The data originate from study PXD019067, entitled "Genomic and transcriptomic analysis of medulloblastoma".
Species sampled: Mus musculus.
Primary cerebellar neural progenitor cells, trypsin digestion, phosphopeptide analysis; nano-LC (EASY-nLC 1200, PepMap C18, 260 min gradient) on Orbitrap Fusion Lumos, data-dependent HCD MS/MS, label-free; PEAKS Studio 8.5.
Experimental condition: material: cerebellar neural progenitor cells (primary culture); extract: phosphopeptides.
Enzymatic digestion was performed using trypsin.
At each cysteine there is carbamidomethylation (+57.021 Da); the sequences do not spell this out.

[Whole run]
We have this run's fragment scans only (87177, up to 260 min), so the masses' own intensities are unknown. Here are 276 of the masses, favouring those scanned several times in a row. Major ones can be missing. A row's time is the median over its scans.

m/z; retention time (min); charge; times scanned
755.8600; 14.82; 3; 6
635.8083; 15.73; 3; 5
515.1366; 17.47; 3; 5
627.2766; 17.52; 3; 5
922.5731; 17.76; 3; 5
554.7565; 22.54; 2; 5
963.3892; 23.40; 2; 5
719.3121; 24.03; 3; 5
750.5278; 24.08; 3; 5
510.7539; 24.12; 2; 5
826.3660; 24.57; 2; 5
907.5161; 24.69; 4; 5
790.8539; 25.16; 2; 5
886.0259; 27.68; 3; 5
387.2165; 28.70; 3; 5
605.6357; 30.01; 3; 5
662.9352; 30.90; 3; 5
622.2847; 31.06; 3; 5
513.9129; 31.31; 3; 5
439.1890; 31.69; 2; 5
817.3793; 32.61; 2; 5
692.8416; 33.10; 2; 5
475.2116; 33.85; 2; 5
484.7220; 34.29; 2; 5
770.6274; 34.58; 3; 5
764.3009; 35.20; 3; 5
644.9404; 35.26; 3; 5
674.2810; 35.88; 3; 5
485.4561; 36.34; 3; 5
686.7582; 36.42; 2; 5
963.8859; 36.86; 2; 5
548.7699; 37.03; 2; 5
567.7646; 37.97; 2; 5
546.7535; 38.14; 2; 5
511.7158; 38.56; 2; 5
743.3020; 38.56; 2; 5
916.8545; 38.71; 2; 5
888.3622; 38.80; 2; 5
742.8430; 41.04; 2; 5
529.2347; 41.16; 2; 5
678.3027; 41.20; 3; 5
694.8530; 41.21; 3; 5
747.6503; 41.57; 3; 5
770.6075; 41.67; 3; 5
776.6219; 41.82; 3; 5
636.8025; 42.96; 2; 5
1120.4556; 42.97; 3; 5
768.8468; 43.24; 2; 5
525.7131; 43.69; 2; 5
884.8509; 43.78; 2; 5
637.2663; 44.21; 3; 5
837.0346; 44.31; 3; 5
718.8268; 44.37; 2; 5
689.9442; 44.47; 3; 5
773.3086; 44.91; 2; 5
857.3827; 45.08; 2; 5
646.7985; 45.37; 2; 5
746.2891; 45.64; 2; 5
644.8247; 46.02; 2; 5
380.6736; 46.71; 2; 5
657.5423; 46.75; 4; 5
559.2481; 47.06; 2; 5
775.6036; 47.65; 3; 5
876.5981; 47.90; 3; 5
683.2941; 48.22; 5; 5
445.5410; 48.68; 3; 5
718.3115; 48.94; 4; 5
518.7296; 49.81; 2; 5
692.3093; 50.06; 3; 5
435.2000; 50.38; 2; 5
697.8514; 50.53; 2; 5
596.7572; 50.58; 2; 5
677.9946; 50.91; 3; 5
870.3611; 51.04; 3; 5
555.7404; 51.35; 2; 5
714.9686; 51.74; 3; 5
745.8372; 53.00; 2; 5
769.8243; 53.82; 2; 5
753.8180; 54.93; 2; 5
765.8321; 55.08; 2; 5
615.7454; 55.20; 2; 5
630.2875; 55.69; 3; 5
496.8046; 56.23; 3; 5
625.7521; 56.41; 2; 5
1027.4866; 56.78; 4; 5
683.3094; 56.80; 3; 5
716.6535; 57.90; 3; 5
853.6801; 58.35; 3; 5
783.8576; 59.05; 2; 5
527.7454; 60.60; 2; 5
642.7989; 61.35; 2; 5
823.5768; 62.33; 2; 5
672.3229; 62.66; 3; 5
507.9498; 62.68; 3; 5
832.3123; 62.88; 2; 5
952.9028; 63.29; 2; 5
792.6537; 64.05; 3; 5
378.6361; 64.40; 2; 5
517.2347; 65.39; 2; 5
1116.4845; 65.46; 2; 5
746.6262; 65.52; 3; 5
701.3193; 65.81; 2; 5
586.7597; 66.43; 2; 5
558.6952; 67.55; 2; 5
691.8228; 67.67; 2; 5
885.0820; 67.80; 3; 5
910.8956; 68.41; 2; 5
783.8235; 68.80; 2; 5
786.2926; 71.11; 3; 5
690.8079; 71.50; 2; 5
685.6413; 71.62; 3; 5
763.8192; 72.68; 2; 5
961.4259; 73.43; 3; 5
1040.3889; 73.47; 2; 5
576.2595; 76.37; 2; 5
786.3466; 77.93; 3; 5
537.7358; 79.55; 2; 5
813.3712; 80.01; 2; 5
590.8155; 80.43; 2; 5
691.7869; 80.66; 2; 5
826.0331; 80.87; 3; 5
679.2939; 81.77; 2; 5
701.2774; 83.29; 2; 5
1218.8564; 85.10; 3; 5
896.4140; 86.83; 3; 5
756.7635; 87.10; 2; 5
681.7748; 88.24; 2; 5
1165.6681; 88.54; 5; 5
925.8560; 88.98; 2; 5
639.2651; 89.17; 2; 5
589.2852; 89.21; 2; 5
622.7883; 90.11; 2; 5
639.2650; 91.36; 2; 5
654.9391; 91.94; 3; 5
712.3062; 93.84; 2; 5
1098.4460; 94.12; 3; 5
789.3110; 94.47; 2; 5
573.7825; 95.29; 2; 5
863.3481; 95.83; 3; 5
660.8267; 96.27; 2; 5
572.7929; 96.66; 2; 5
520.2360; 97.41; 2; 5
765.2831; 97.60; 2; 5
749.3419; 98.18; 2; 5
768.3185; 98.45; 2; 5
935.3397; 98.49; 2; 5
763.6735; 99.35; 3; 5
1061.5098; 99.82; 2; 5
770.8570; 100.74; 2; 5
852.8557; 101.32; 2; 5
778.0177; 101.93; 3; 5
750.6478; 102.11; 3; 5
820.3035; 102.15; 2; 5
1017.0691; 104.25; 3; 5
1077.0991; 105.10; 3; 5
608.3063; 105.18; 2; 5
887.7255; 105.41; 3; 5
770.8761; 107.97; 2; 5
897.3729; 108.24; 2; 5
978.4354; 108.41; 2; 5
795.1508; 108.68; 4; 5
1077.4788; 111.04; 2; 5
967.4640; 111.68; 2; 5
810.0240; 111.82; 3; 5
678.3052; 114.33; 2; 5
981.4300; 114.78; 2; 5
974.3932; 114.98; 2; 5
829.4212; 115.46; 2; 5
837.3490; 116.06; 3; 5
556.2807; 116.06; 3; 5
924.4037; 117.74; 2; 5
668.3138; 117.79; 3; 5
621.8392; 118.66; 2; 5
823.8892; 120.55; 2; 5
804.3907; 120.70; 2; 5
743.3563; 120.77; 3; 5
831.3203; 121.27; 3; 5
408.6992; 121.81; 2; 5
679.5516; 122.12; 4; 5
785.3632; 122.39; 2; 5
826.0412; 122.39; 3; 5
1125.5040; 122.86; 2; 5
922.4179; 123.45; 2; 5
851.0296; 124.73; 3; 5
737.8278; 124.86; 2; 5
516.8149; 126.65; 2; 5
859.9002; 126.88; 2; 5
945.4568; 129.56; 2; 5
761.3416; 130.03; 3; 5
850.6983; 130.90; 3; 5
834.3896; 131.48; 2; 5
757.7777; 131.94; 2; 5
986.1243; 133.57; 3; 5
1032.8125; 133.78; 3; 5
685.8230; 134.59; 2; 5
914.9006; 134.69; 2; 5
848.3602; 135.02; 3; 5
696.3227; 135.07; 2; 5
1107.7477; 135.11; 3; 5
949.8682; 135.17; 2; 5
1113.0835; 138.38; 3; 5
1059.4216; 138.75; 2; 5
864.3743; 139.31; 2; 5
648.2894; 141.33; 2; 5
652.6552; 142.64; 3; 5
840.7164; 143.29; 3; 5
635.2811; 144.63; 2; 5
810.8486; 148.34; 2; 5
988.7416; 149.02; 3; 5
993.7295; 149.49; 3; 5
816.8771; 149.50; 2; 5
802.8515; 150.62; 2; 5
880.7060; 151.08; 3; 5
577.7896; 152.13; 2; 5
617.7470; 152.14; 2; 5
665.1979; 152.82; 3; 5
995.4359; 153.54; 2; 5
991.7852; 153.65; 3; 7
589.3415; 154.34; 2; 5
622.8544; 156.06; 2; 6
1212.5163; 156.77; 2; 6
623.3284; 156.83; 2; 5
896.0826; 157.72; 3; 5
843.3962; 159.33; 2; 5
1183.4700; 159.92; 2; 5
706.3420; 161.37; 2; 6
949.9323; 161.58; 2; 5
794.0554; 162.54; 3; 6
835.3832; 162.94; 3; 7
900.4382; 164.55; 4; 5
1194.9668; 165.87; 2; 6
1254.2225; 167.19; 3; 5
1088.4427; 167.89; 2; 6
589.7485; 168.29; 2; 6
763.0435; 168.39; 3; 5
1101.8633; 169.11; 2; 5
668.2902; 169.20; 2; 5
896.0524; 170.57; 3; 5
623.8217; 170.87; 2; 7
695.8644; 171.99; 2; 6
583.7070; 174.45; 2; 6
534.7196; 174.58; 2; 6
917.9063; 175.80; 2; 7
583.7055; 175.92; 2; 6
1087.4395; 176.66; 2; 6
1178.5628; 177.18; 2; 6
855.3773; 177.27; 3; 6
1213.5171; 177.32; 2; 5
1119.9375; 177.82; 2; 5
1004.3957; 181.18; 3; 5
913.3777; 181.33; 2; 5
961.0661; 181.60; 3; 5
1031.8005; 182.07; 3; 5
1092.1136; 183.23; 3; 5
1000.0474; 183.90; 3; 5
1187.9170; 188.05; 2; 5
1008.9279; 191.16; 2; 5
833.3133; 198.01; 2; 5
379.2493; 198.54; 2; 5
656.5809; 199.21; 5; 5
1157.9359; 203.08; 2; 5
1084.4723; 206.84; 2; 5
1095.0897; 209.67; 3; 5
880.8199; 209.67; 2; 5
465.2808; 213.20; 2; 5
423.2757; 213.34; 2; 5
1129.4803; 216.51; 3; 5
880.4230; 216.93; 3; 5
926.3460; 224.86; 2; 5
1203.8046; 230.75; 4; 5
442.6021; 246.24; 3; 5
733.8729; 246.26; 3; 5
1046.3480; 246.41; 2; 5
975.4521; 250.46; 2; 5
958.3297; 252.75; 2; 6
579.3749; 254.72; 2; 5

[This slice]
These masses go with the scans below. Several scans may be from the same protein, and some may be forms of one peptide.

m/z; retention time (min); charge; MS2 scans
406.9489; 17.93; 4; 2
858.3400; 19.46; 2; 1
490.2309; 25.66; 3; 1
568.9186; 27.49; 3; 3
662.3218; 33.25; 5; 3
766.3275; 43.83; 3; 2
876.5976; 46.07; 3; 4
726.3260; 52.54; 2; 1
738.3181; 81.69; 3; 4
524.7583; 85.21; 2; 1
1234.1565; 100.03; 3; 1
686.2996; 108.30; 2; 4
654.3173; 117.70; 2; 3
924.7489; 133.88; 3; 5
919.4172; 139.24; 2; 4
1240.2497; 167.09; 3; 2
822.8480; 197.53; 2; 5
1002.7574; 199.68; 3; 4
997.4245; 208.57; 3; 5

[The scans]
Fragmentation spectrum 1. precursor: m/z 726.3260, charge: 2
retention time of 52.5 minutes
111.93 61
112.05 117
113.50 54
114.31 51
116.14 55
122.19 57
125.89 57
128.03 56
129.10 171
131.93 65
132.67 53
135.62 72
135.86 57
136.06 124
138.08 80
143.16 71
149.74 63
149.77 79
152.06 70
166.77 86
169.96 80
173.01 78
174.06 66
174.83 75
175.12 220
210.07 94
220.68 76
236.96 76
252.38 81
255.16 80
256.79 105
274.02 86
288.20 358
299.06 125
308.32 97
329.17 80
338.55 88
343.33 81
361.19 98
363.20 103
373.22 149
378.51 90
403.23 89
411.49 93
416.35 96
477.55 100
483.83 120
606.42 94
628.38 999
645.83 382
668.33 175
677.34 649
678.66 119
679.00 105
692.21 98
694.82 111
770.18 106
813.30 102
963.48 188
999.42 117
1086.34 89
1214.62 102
Proposed sequence: [-17.0265]-QPS[+79.9663]IASQHHDIR
How sure: 90%
Alternative assignments: -
Annotated peaks: {"y1": 175.12, "y2": 288.20, "y3": 403.23, "y8": 963.48}

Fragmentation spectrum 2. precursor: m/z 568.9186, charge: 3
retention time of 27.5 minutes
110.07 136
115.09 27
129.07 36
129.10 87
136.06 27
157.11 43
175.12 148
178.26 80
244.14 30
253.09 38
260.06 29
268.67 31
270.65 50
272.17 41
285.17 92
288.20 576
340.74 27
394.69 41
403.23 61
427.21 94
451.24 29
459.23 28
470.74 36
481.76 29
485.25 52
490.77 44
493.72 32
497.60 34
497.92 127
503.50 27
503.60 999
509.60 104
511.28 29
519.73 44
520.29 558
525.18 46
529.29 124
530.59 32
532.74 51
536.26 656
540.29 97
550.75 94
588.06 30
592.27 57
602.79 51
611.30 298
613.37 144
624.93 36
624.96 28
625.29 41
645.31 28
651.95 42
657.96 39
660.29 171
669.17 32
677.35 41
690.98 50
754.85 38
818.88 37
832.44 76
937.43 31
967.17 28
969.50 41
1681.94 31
Relative to scan 1, the neutral mass is about 253.10 Da heavier. Recurring here: that scan's y1, y2 and y3.
Proposed sequence: RQPS[+79.9663]IAS[+79.9663]QHHDIR
How sure: 99%
Alternative assignments: -
Annotated peaks: {"y1": 175.12, "y2": 288.20, "y3": 403.23, "y4": 540.29, "y4²⁺": 270.65, "y5": 677.35, "b2": 285.17, "y1-H2O": 157.11, "y6-NH3²⁺": 394.69, "b4-H3PO4": 451.24, "b11-H3PO4²⁺": 660.29, "prec-H3PO4³⁺": 536.26, "immonium H": 110.07}

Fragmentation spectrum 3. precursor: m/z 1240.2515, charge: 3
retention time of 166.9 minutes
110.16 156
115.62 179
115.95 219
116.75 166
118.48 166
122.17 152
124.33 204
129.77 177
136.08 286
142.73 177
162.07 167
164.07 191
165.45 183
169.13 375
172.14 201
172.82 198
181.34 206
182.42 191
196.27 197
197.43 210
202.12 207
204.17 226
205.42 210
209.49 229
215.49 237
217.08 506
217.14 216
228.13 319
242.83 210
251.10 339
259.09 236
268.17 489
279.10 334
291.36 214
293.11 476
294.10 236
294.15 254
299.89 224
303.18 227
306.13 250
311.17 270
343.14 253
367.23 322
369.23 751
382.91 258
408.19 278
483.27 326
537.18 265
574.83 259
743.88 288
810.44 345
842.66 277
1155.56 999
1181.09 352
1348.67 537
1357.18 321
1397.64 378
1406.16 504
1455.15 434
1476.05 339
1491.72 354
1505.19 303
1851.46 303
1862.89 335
Proposed sequence: DTLNPVAVPVSS[+79.9663]PTATKPSPANTAS[+79.9663]PCTSNINPPR
How sure: 30%
Alternative assignments: DTLNPVAVPVSS[+79.9663]PTATKPS[+79.9663]PANTASPCTSNINPPR (10%); DTLNPVAVPVS[+79.9663]SPTATKPSPANTAS[+79.9663]PCTSNINPPR (5%); DTLNPVAVPVSS[+79.9663]PTATKPSPANT[+79.9663]ASPCTSNINPPR (5%)
Too few site-determining ions to place the modification firmly.
Annotated peaks for the leading candidate: {"y3": 369.23, "y4": 483.27, "y10": 1155.56, "y27²⁺": 1455.15, "b2": 217.08, "b8": 810.44, "y18-H3PO4": 1862.89, "y23-H3PO4²⁺": 1181.09, "y27-H3PO4²⁺": 1406.16, "internal PVA": 268.17, "internal NPV": 311.17, "internal PVAV": 367.23}

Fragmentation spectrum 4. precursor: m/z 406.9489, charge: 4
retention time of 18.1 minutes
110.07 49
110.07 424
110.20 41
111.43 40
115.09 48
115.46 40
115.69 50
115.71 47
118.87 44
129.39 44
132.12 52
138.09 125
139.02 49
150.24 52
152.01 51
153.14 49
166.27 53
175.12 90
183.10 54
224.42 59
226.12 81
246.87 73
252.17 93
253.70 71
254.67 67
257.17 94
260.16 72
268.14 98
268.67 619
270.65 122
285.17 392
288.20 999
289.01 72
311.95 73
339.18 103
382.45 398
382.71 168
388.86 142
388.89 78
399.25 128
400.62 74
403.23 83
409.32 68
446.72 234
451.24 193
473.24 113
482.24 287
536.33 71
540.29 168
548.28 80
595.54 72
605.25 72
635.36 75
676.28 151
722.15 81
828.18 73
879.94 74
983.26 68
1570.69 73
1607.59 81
Relative to scan 2, this peptide measures about 79.97 Da lighter. Recurring here: that scan's b2, y1, y2, y3, y4 and y4²⁺.
Proposed sequence: RQPS[+79.9663]IASQHHDIR
How sure: 99%
Alternative assignments: -
Annotated peaks: {"y1": 175.12, "y2": 288.20, "y3": 403.23, "y4": 540.29, "y4²⁺": 270.65, "y5²⁺": 339.18, "y7²⁺": 446.72, "y8²⁺": 482.24, "b2": 285.17, "y8-H2O²⁺": 473.24, "b2-NH3": 268.14, "b4-H3PO4": 451.24, "b6-H3PO4": 635.36, "a2": 257.17, "prec-H3PO4⁴⁺": 382.45, "internal QP": 226.12, "immonium H": 110.07, "prec-H3PO4⁴⁺ iso1": 382.71}

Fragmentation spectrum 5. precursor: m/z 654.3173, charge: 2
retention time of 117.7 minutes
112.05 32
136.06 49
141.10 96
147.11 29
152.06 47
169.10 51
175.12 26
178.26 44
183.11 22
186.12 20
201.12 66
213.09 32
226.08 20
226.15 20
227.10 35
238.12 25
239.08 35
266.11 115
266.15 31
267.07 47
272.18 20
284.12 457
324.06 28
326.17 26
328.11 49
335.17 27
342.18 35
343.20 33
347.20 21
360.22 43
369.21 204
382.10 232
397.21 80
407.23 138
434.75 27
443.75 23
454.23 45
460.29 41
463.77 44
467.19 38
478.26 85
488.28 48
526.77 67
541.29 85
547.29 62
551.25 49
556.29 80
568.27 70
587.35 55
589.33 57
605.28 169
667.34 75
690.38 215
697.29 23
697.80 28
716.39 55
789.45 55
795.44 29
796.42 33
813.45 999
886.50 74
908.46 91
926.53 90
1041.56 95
Proposed sequence: S[+79.9663]VDIPEVQNVK
How sure: 99%
Alternative assignments: -
Annotated peaks: {"y1": 147.11, "y3": 360.22, "y4": 488.28, "y5": 587.35, "y6": 716.39, "y7": 813.45, "y7²⁺": 407.23, "y8": 926.53, "y8²⁺": 463.77, "y9": 1041.56, "b2": 267.07, "b3": 382.10, "y3-NH3": 343.20, "y7-H2O": 795.44, "y7-NH3": 796.42, "b2-H3PO4": 169.10, "b3-H3PO4": 284.12, "b4-H3PO4": 397.21, "a2": 239.08, "internal PE": 227.10, "internal DIP": 326.17, "internal VQN": 342.18, "internal PEVQ": 454.23, "internal PEVQN": 568.27, "internal PEVQNV": 667.34}

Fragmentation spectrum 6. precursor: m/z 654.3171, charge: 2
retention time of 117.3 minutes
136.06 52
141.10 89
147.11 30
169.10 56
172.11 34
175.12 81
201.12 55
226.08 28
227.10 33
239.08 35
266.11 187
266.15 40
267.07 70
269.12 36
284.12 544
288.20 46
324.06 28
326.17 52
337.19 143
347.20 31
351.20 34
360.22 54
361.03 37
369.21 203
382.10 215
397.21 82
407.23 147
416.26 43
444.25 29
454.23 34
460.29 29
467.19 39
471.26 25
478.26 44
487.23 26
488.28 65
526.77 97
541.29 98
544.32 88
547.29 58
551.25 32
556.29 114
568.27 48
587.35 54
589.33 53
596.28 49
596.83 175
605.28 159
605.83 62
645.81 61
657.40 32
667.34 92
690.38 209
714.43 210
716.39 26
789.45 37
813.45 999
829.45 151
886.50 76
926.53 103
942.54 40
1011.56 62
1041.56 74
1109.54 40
Same precursor as scan 5 and at about the same time. The peaks in common include scan 5's y3, y4, y5, y6, y7, y7²⁺, y8 and y9.
Proposed sequence: S[+79.9663]VDIPEVQNVK
How sure: 99%
Alternative assignments: -
Annotated peaks: {"y1": 147.11, "y3": 360.22, "y4": 488.28, "y5": 587.35, "y6": 716.39, "y7": 813.45, "y7²⁺": 407.23, "y8": 926.53, "y9": 1041.56, "b2": 267.07, "b3": 382.10, "y4-NH3": 471.26, "b2-H3PO4": 169.10, "b3-H3PO4": 284.12, "b4-H3PO4": 397.21, "a2": 239.08, "internal PE": 227.10, "internal DIP": 326.17, "internal PEVQ": 454.23, "internal PEVQN": 568.27, "internal PEVQNV": 667.34}

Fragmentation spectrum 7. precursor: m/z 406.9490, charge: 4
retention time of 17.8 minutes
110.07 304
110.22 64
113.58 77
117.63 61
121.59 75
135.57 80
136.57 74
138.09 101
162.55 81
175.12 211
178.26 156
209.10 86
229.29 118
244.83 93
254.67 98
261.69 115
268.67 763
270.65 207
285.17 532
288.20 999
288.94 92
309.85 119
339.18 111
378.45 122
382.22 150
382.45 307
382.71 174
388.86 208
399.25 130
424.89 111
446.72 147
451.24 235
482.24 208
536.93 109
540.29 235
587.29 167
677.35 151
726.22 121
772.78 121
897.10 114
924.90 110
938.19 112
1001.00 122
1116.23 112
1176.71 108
The same precursor as scan 4 and at about the same time. Shared peaks include scan 4's b2, y1, y2, y4, y4²⁺, y5²⁺, y7²⁺ and y8²⁺.
Proposed sequence: RQPS[+79.9663]IASQHHDIR
How sure: 99%
Alternative assignments: -
Annotated peaks: {"y1": 175.12, "y2": 288.20, "y4": 540.29, "y4²⁺": 270.65, "y5": 677.35, "y5²⁺": 339.18, "y7²⁺": 446.72, "y8²⁺": 482.24, "b2": 285.17, "b3": 382.22, "b4-H3PO4": 451.24, "prec-H3PO4⁴⁺": 382.45, "immonium H": 110.07, "prec-H3PO4⁴⁺ iso1": 382.71}

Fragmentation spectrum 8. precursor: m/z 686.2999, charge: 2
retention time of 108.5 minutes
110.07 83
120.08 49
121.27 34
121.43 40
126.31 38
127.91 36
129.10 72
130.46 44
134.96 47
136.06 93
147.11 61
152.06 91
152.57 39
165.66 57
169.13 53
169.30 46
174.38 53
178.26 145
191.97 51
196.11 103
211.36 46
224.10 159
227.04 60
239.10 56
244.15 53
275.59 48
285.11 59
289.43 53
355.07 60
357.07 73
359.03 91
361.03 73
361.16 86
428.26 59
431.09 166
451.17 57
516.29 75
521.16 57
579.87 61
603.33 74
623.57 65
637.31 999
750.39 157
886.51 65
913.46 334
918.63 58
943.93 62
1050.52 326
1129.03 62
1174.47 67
Proposed sequence: GS[+79.9663]PHYFSPFRP
How sure: 99%
Alternative assignments: -
Annotated peaks: {"y4": 516.29, "y5": 603.33, "y6": 750.39, "y7": 913.46, "y8": 1050.52, "b3-H3PO4": 224.10, "b4-H3PO4": 361.16, "prec-H3PO4²⁺": 637.31, "immonium H": 110.07, "immonium F": 120.08}

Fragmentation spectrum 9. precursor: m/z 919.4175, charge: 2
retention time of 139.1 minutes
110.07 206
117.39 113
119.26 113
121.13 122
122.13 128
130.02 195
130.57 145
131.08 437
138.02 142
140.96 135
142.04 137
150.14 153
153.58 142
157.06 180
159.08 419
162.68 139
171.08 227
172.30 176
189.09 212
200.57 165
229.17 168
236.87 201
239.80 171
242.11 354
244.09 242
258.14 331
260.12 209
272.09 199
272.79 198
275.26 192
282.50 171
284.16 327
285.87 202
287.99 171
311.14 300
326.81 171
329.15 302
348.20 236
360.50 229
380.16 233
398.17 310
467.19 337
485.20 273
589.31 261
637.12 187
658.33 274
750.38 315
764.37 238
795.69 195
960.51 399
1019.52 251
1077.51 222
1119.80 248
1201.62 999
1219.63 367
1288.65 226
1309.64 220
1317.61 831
Proposed sequence: SATSSSPGSPLHSLET[+79.9663]SL
How sure: 55%
Alternative assignments: -
Annotated peaks: {"y12": 1317.61, "b2": 159.08, "b3": 260.12, "b14": 1309.64, "y12-H3PO4": 1219.63, "b3-H2O": 242.11, "b4-H2O": 329.15, "a2": 131.08, "internal PLH": 348.20, "internal PGSPLH": 589.31, "immonium H": 110.07}

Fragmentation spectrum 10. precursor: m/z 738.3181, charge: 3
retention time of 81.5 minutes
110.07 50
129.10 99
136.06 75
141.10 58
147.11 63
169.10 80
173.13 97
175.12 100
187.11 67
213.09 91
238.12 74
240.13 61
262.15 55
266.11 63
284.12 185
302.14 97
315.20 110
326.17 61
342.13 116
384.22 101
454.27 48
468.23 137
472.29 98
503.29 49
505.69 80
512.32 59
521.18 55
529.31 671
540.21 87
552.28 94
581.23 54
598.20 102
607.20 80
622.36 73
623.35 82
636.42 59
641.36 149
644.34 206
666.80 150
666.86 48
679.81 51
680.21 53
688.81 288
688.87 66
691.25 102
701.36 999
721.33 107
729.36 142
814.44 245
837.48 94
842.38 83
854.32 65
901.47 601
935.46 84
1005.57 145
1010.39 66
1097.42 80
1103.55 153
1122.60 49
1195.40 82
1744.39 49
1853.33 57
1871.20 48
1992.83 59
Proposed sequence: SS[+79.9663]SGSEHSTEGSVSLGDGPLSR
How sure: 15%
Alternative assignments: S[+79.9663]SSGSEHSTEGSVSLGDGPLSR (15%); SSS[+79.9663]GSEHSTEGSVSLGDGPLSR (15%); SSSGS[+79.9663]EHSTEGSVSLGDGPLSR (15%)
Too few site-determining ions to place the modification firmly.
Annotated peaks for the leading candidate: {"y1": 175.12, "y2": 262.15, "y4": 472.29, "y5": 529.31, "y6": 644.34, "y7": 701.36, "y8": 814.44, "y9": 901.47, "b12²⁺": 607.20, "b12-H2O": 1195.40, "b12-H2O²⁺": 598.20, "b14-H2O²⁺": 691.25, "internal SV-H2O": 169.10, "internal SV": 187.11, "immonium H": 110.07}

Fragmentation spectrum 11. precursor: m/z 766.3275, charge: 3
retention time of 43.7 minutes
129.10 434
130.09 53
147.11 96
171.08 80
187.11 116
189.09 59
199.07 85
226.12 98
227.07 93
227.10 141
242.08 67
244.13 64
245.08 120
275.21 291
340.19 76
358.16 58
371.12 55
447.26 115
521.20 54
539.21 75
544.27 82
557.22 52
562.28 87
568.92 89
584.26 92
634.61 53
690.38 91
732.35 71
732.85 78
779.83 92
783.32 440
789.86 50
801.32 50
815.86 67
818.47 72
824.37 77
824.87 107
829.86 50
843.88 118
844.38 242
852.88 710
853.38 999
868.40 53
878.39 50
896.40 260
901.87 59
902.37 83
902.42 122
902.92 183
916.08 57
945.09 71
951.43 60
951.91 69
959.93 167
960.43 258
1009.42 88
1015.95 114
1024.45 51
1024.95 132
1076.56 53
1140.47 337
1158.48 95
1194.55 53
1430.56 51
Proposed sequence: no confident match

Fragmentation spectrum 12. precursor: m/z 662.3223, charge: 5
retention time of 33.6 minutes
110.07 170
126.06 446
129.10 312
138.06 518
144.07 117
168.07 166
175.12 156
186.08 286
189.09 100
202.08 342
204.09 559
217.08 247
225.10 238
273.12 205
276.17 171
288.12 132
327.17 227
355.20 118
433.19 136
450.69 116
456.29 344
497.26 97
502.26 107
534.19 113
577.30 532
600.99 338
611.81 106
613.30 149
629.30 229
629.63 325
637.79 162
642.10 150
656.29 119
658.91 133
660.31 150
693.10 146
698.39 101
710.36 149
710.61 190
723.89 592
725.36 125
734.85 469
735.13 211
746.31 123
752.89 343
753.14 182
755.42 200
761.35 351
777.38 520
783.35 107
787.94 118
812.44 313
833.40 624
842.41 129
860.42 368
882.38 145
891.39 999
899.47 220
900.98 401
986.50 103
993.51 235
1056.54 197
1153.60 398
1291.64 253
Proposed sequence: SNAVS[+79.9663]PTRNEENGAPEKPVEKPHEKPETR
How sure: 85%
Alternative assignments: -
Annotated peaks: {"y1": 175.12, "y2": 276.17, "y4": 502.26, "y8": 993.51, "y8²⁺": 497.26, "y12²⁺": 723.89, "y13²⁺": 787.94, "y15²⁺": 900.98, "y15³⁺": 600.99, "b2": 202.08, "b3": 273.12, "prec-NH3⁵⁺": 658.91, "immonium H": 110.07}

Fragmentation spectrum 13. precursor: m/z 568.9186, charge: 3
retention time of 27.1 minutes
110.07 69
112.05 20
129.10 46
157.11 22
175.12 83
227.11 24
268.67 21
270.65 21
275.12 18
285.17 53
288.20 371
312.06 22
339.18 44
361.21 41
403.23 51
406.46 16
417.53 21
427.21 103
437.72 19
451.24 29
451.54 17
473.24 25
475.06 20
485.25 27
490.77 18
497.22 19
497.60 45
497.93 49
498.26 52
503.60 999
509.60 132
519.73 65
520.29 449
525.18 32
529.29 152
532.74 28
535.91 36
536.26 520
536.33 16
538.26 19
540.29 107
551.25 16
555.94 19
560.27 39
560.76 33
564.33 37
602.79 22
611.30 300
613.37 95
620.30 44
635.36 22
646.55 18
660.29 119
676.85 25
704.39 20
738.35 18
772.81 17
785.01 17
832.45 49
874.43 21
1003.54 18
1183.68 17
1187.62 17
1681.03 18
Same precursor as scan 2 and at about the same time. Shared peaks include that scan's b2, y1, y2, y3, y4 and y4²⁺.
Proposed sequence: RQPS[+79.9663]IAS[+79.9663]QHHDIR
How sure: 99%
Alternative assignments: -
Annotated peaks: {"y1": 175.12, "y2": 288.20, "y3": 403.23, "y4": 540.29, "y4²⁺": 270.65, "y5²⁺": 339.18, "b2": 285.17, "y1-H2O": 157.11, "y7-H3PO4": 874.43, "y7-H3PO4²⁺": 437.72, "y8-H3PO4²⁺": 473.24, "b4-H3PO4": 451.24, "b5-H3PO4": 564.33, "b6-H3PO4": 635.36, "b11-H3PO4²⁺": 660.29, "prec-H3PO4³⁺": 536.26, "immonium H": 110.07}

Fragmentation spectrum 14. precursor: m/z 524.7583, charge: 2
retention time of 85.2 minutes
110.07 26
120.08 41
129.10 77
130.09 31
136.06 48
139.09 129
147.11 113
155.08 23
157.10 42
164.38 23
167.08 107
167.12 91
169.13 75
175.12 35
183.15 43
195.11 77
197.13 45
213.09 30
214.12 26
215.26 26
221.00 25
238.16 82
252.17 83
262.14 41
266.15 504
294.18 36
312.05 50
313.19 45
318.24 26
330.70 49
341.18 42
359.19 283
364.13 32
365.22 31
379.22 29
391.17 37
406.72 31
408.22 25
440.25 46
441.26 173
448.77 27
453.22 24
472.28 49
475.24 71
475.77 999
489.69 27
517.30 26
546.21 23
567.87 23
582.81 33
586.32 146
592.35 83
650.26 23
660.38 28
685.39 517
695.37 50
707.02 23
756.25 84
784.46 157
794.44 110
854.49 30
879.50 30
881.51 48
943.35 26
Proposed sequence: S[+79.9663]PVVNLPDK
How sure: 99%
Alternative assignments: -
Annotated peaks: {"y1": 147.11, "y2": 262.14, "y3": 359.19, "y4": 472.28, "y5": 586.32, "y6": 685.39, "y7": 784.46, "y8": 881.51, "y8²⁺": 441.26, "b3": 364.13, "y1-H2O": 129.10, "y1-NH3": 130.09, "y3-H2O": 341.18, "b2-H3PO4": 167.08, "b3-H3PO4": 266.15, "b4-H3PO4": 365.22, "b6-H3PO4": 592.35, "prec-H3PO4²⁺": 475.77, "internal PV-CO": 169.13, "internal PV": 197.13, "internal PD": 213.09, "internal VN": 214.12, "internal VVN": 313.19}

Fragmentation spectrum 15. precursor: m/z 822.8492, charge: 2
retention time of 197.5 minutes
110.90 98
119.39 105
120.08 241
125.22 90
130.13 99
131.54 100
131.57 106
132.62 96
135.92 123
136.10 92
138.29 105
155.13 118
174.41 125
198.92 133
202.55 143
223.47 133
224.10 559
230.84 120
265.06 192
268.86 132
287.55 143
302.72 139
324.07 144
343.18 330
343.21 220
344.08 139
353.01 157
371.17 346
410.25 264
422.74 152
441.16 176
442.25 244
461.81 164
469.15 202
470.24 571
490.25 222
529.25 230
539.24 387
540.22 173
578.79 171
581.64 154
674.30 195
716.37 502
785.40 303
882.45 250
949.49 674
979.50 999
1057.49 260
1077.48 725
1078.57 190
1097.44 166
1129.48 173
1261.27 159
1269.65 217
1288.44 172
Proposed sequence: S[+79.9663]PGFVPPS[+79.9663]PEFAPR
How sure: 99%
Alternative assignments: -
Annotated peaks: {"y3": 343.21, "y6": 716.37, "y9": 1077.48, "y9²⁺": 539.24, "b2": 265.06, "b4": 469.15, "y7-H3PO4": 785.40, "y8-H3PO4": 882.45, "y9-H3PO4": 979.50, "y9-H3PO4²⁺": 490.25, "y10-H3PO4": 1078.57, "b3-H3PO4": 224.10, "b4-H3PO4": 371.17, "b5-H3PO4": 470.24, "a4": 441.16, "immonium F": 120.08}

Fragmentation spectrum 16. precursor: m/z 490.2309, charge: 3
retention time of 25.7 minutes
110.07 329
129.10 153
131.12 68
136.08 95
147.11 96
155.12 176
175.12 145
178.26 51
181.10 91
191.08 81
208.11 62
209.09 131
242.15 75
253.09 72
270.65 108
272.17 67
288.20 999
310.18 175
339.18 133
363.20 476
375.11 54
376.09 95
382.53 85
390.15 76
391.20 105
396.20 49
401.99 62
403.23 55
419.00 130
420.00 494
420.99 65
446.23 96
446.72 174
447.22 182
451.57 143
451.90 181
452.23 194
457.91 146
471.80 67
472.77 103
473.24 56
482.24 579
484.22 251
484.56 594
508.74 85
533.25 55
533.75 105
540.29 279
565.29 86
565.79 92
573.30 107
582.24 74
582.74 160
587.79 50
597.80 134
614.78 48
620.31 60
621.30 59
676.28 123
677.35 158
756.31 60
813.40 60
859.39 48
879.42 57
Compared with scan 1, this peptide measures about 17.03 Da heavier. Recurring here: scan 1's y1, y2 and y3.
Proposed sequence: QPS[+79.9663]IASQHHDIR
How sure: 99%
Alternative assignments: -
Annotated peaks: {"y1": 175.12, "y2": 288.20, "y3": 403.23, "y4": 540.29, "y4²⁺": 270.65, "y5": 677.35, "y5²⁺": 339.18, "y7²⁺": 446.72, "y8²⁺": 482.24, "y8-H2O²⁺": 473.24, "y10-H3PO4²⁺": 573.30, "b2-H2O": 208.11, "b2-NH3": 209.09, "b3-H2O": 375.11, "b3-NH3": 376.09, "b10-H2O²⁺": 582.24, "prec-H2O³⁺": 484.22, "internal HD": 253.09, "internal HHD": 390.15, "immonium H": 110.07, "y7²⁺ iso1": 447.22}

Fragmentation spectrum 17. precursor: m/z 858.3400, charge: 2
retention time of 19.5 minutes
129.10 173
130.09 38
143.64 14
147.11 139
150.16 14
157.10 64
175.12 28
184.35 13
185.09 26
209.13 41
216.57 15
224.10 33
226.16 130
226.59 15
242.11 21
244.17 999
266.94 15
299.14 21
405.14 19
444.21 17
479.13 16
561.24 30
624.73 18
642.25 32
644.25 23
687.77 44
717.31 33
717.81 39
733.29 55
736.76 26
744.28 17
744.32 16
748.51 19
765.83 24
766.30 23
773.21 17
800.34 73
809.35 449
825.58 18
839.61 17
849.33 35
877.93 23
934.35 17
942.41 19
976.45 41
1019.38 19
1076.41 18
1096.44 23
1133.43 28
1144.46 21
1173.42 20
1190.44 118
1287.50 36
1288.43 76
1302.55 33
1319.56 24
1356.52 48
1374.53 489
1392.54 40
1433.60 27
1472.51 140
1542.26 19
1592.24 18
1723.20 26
Proposed sequence: SPGGGGNDGDRGS[+79.9663]YDPK
How sure: 99%
Alternative assignments: -
Annotated peaks: {"y1": 147.11, "y2": 244.17, "y15²⁺": 766.30, "b2": 185.09, "b3": 242.11, "b4": 299.14, "b8": 642.25, "b15": 1472.51, "b15²⁺": 736.76, "y1-H2O": 129.10, "y1-NH3": 130.09, "y2-H2O": 226.16, "y9-H3PO4": 976.45, "y13-H3PO4": 1319.56, "y15-H3PO4": 1433.60, "y15-H3PO4²⁺": 717.31, "y16-H3PO4²⁺": 765.83, "b3-H2O": 224.10, "b13-H3PO4": 1096.44, "b15-H3PO4": 1374.53, "b15-H3PO4²⁺": 687.77, "a2": 157.10, "prec-H3PO4²⁺": 809.35, "prec-H2O²⁺": 849.33, "y15-H3PO4²⁺ iso1": 717.81}

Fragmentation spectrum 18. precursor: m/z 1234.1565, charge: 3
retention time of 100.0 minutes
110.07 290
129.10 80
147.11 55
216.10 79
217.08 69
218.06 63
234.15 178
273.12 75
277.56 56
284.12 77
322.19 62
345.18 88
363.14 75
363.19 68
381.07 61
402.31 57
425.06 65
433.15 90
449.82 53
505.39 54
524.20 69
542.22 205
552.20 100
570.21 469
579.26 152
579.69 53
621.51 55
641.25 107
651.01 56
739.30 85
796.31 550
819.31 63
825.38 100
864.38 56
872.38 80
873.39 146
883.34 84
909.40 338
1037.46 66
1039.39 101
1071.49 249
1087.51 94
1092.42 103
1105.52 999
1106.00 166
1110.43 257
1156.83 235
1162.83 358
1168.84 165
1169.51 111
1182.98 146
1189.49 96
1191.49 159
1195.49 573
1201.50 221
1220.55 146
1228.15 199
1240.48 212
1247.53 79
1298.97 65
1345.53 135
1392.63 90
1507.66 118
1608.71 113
Proposed sequence: SQGCHPESSS[+79.9663]APSS[+79.9663]PDALHTDTADPVLGCSEESK
How sure: 45%
Alternative assignments: SQGCHPESSSAPS[+79.9663]S[+79.9663]PDALHTDTADPVLGCSEESK (25%); SQGCHPESS[+79.9663]SAPSS[+79.9663]PDALHTDTADPVLGCSEESK (20%)
Too few site-determining ions to place the modification firmly.
Annotated peaks for the leading candidate: {"y1": 147.11, "y2": 234.15, "y3": 363.19, "y5": 579.26, "y6": 739.30, "y8": 909.40, "y10": 1105.52, "y11": 1220.55, "y13": 1392.63, "y14": 1507.66, "y15": 1608.71, "y16²⁺": 873.39, "y20²⁺": 1071.49, "b2": 216.10, "b3": 273.12, "b4": 433.15, "b5": 570.21, "b7": 796.31, "b8": 883.34, "y1-H2O": 129.10, "y3-H2O": 345.18, "y10-H2O": 1087.51, "y16-H2O²⁺": 864.38, "y21-H3PO4²⁺": 1106.00, "y22-H2O²⁺": 1189.49, "b5-H2O": 552.20, "b10-H3PO4": 1039.39, "b11-H3PO4": 1110.43, "a5": 542.22, "prec-H3PO4³⁺": 1201.50, "prec-H2O³⁺": 1228.15, "internal ES": 217.08, "internal GC": 218.06, "internal PDA": 284.12, "internal ALH": 322.19, "immonium H": 110.07}

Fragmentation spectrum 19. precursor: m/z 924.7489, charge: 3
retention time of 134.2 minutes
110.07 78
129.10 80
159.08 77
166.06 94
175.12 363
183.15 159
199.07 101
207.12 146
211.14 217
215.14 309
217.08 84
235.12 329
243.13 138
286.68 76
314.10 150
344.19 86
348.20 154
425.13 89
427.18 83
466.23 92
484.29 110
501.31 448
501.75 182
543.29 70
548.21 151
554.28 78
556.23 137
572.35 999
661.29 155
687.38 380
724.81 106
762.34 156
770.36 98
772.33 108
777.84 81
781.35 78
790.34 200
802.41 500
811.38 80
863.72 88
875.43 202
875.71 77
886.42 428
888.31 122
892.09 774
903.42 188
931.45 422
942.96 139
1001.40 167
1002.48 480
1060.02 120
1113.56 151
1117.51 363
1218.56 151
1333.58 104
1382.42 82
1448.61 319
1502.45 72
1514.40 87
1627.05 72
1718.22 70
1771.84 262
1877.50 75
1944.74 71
Proposed sequence: IEDS[+79.9663]EPHIPLIDDTDAEDDAPTKR
How sure: 99%
Alternative assignments: -
Annotated peaks: {"y1": 175.12, "y4": 501.31, "y5": 572.35, "y5²⁺": 286.68, "y6": 687.38, "y6²⁺": 344.19, "y7": 802.41, "y8": 931.45, "y8²⁺": 466.23, "y9": 1002.48, "y9²⁺": 501.75, "y10": 1117.51, "y11": 1218.56, "y12": 1333.58, "y13": 1448.61, "y13²⁺": 724.81, "y14²⁺": 781.35, "y16": 1771.84, "y16²⁺": 886.42, "y17²⁺": 942.96, "y19²⁺": 1060.02, "b2": 243.13, "b7": 888.31, "b8": 1001.40, "b13²⁺": 777.84, "y4-NH3": 484.29, "b4-H3PO4": 427.18, "b5-H3PO4": 556.23, "b7-H3PO4": 790.34, "b8-H3PO4": 903.42, "b10-H3PO4": 1113.56, "a2": 215.14, "prec-H3PO4³⁺": 892.09, "internal IP-CO": 183.15, "internal DT-H2O": 199.07, "internal PH-CO": 207.12, "internal IP": 211.14, "internal DT": 217.08, "internal PH": 235.12, "internal PHI": 348.20, "internal PLIDD": 554.28, "immonium H": 110.07}

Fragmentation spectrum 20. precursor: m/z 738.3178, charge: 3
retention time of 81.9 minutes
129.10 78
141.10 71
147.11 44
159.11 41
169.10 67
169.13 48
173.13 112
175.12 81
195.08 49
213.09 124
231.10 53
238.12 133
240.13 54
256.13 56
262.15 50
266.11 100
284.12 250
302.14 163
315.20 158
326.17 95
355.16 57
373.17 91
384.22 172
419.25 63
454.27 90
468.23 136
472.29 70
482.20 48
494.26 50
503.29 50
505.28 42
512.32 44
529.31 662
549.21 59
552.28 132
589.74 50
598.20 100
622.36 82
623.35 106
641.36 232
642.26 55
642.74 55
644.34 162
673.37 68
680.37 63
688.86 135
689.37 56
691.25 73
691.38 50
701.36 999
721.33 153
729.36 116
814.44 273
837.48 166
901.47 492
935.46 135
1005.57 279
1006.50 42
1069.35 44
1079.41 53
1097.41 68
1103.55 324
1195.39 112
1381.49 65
Proposed sequence: SS[+79.9663]SGSEHSTEGSVSLGDGPLSR
How sure: 20%
Alternative assignments: SSS[+79.9663]GSEHSTEGSVSLGDGPLSR (15%); SSSGS[+79.9663]EHSTEGSVSLGDGPLSR (15%); SSSGSEHS[+79.9663]TEGSVSLGDGPLSR (15%)
Too few site-determining ions to place the modification firmly.
Annotated peaks for the leading candidate: {"y1": 175.12, "y2": 262.15, "y4": 472.29, "y5": 529.31, "y6": 644.34, "y7": 701.36, "y8": 814.44, "y9": 901.47, "b10": 1069.35, "b12-H2O": 1195.39, "b12-H2O²⁺": 598.20, "b14-H2O": 1381.49, "b14-H2O²⁺": 691.25, "internal EGSV": 373.17}

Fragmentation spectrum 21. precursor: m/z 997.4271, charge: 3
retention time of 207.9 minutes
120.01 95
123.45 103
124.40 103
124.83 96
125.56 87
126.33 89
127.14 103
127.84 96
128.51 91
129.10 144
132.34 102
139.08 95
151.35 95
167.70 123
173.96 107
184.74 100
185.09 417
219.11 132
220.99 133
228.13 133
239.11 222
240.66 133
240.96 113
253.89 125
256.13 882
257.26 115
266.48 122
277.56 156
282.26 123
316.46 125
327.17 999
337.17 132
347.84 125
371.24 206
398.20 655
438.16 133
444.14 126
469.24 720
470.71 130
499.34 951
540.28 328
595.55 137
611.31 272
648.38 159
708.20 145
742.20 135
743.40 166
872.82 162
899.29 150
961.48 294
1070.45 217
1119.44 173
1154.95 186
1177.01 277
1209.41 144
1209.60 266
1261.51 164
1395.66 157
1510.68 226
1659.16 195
Proposed sequence: [+42.0106]-AAAAAAAAAAGDS[+79.9663]DSWDADTFSMEDPVRK
How sure: 55%
Alternative assignments: [+42.0106]-AAAAAAAAAAGDSDS[+79.9663]WDADTFSMEDPVRK (40%)
Too few site-determining ions to place the modification firmly.
Annotated peaks for the leading candidate: {"y4": 499.34, "y6": 743.40, "y8": 961.48, "y10": 1209.60, "y12": 1395.66, "y13": 1510.68, "y19²⁺": 1119.44, "y20²⁺": 1154.95, "y23²⁺": 1261.51, "b2": 185.09, "b3": 256.13, "b4": 327.17, "b5": 398.20, "b6": 469.24, "b7": 540.28, "b8": 611.31, "y1-H2O": 129.10, "y19-H3PO4²⁺": 1070.45, "y22-H3PO4²⁺": 1177.01, "a3": 228.13}

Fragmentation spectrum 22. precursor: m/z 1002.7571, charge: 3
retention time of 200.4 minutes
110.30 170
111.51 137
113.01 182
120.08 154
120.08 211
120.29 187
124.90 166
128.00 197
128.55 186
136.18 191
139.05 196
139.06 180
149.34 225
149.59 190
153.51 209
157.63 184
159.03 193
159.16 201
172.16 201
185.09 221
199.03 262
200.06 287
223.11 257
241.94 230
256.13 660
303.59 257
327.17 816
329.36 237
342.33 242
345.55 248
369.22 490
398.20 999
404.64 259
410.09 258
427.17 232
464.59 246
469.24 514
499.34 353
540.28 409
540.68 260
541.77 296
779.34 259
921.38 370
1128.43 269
Proposed sequence: [+42.0106]-AAAAAAAAAAGDSDSWDADTFS[+79.9663]M[+15.9949]EDPVRK
How sure: 35%
Alternative assignments: [+42.0106]-AAAAAAAAAAGDSDSWDADT[+79.9663]FSM[+15.9949]EDPVRK (25%); [+42.0106]-AAAAAAAAAAGDS[+79.9663]DSWDADTFSM[+15.9949]EDPVRK (15%); [+42.0106]-AAAAAAAAAAGDSDS[+79.9663]WDADTFSM[+15.9949]EDPVRK (15%)
Too few site-determining ions to place the modification firmly.
Annotated peaks for the leading candidate: {"y4": 499.34, "b2": 185.09, "b3": 256.13, "b4": 327.17, "b5": 398.20, "b6": 469.24, "b7": 540.28, "immonium F": 120.08}

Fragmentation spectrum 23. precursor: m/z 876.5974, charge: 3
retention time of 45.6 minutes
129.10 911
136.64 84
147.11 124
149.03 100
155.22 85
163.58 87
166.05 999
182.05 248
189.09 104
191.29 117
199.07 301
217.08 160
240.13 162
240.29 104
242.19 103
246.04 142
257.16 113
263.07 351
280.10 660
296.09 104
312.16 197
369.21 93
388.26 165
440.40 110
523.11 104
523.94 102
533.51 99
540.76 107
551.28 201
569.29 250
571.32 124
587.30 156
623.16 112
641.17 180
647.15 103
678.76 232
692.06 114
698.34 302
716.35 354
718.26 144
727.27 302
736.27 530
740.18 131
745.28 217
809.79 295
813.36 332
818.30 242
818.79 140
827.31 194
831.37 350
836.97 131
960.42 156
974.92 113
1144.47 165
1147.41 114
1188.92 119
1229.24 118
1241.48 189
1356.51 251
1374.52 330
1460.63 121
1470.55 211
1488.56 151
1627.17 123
Proposed sequence: no confident match

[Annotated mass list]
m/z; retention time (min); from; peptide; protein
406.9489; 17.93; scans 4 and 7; RQPS[+79.9663]IASQHHDIR; Atp2b1
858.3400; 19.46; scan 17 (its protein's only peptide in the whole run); SPGGGGNDGDRGS[+79.9663]YDPK; Nectin2 (or a close relative) (rests on one peptide)
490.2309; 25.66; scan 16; QPS[+79.9663]IASQHHDIR; Atp2b1
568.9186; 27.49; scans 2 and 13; RQPS[+79.9663]IAS[+79.9663]QHHDIR; Atp2b1
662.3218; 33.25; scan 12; SNAVS[+79.9663]PTRNEENGAPEKPVEKPHEKPETR; Larp4
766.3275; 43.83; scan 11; not assigned; -
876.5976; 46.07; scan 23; not assigned; -
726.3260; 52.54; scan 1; [-17.0265]-QPS[+79.9663]IASQHHDIR; Atp2b1
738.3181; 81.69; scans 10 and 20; SS[+79.9663]SGSEHSTEGSVSLGDGPLSR (only a guess); Larp4, if the peptide is right
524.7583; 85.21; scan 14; S[+79.9663]PVVNLPDK; Aplf
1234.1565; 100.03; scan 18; SQGCHPESSS[+79.9663]APSS[+79.9663]PDALHTDTADPVLGCSEESK (site uncertain); Aplf
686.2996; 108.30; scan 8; GS[+79.9663]PHYFSPFRP; Srsf9
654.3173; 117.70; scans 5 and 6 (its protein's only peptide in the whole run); S[+79.9663]VDIPEVQNVK; Macf1 (rests on one peptide)
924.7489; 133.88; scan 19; IEDS[+79.9663]EPHIPLIDDTDAEDDAPTKR; Atp2b1
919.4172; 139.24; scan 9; SATSSSPGSPLHSLET[+79.9663]SL (uncertain); Atp2b1 (or a close relative), if the peptide is right
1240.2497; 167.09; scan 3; DTLNPVAVPVSS[+79.9663]PTATKPSPANTAS[+79.9663]PCTSNINPPR (only a guess); Larp4, if the peptide is right
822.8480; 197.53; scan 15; S[+79.9663]PGFVPPS[+79.9663]PEFAPR; Znf768
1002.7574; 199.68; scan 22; [+42.0106]-AAAAAAAAAAGDSDSWDADTFS[+79.9663]M[+15.9949]EDPVRK (site uncertain); Eif3j1 (or a close relative)
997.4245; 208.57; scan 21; [+42.0106]-AAAAAAAAAAGDS[+79.9663]DSWDADTFSMEDPVRK (site uncertain); Eif3j1 (or a close relative)

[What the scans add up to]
- Scans 1, 2, 4, 7, 13, 16 and 19: 3 peptides of ATPase, Ca++ transporting, plasma membrane 1 (Atp2b1, A0A1W2P772). These scans cover residues 204-216 and 249-272 of its 317 residues. Scan 9 may belong here too.
- Scans 14 and 18: 2 peptides of Aprataxin and PNK-like factor (Aplf, Q9D842). These scans cover residues 131-139 and 335-368 of its 499 residues.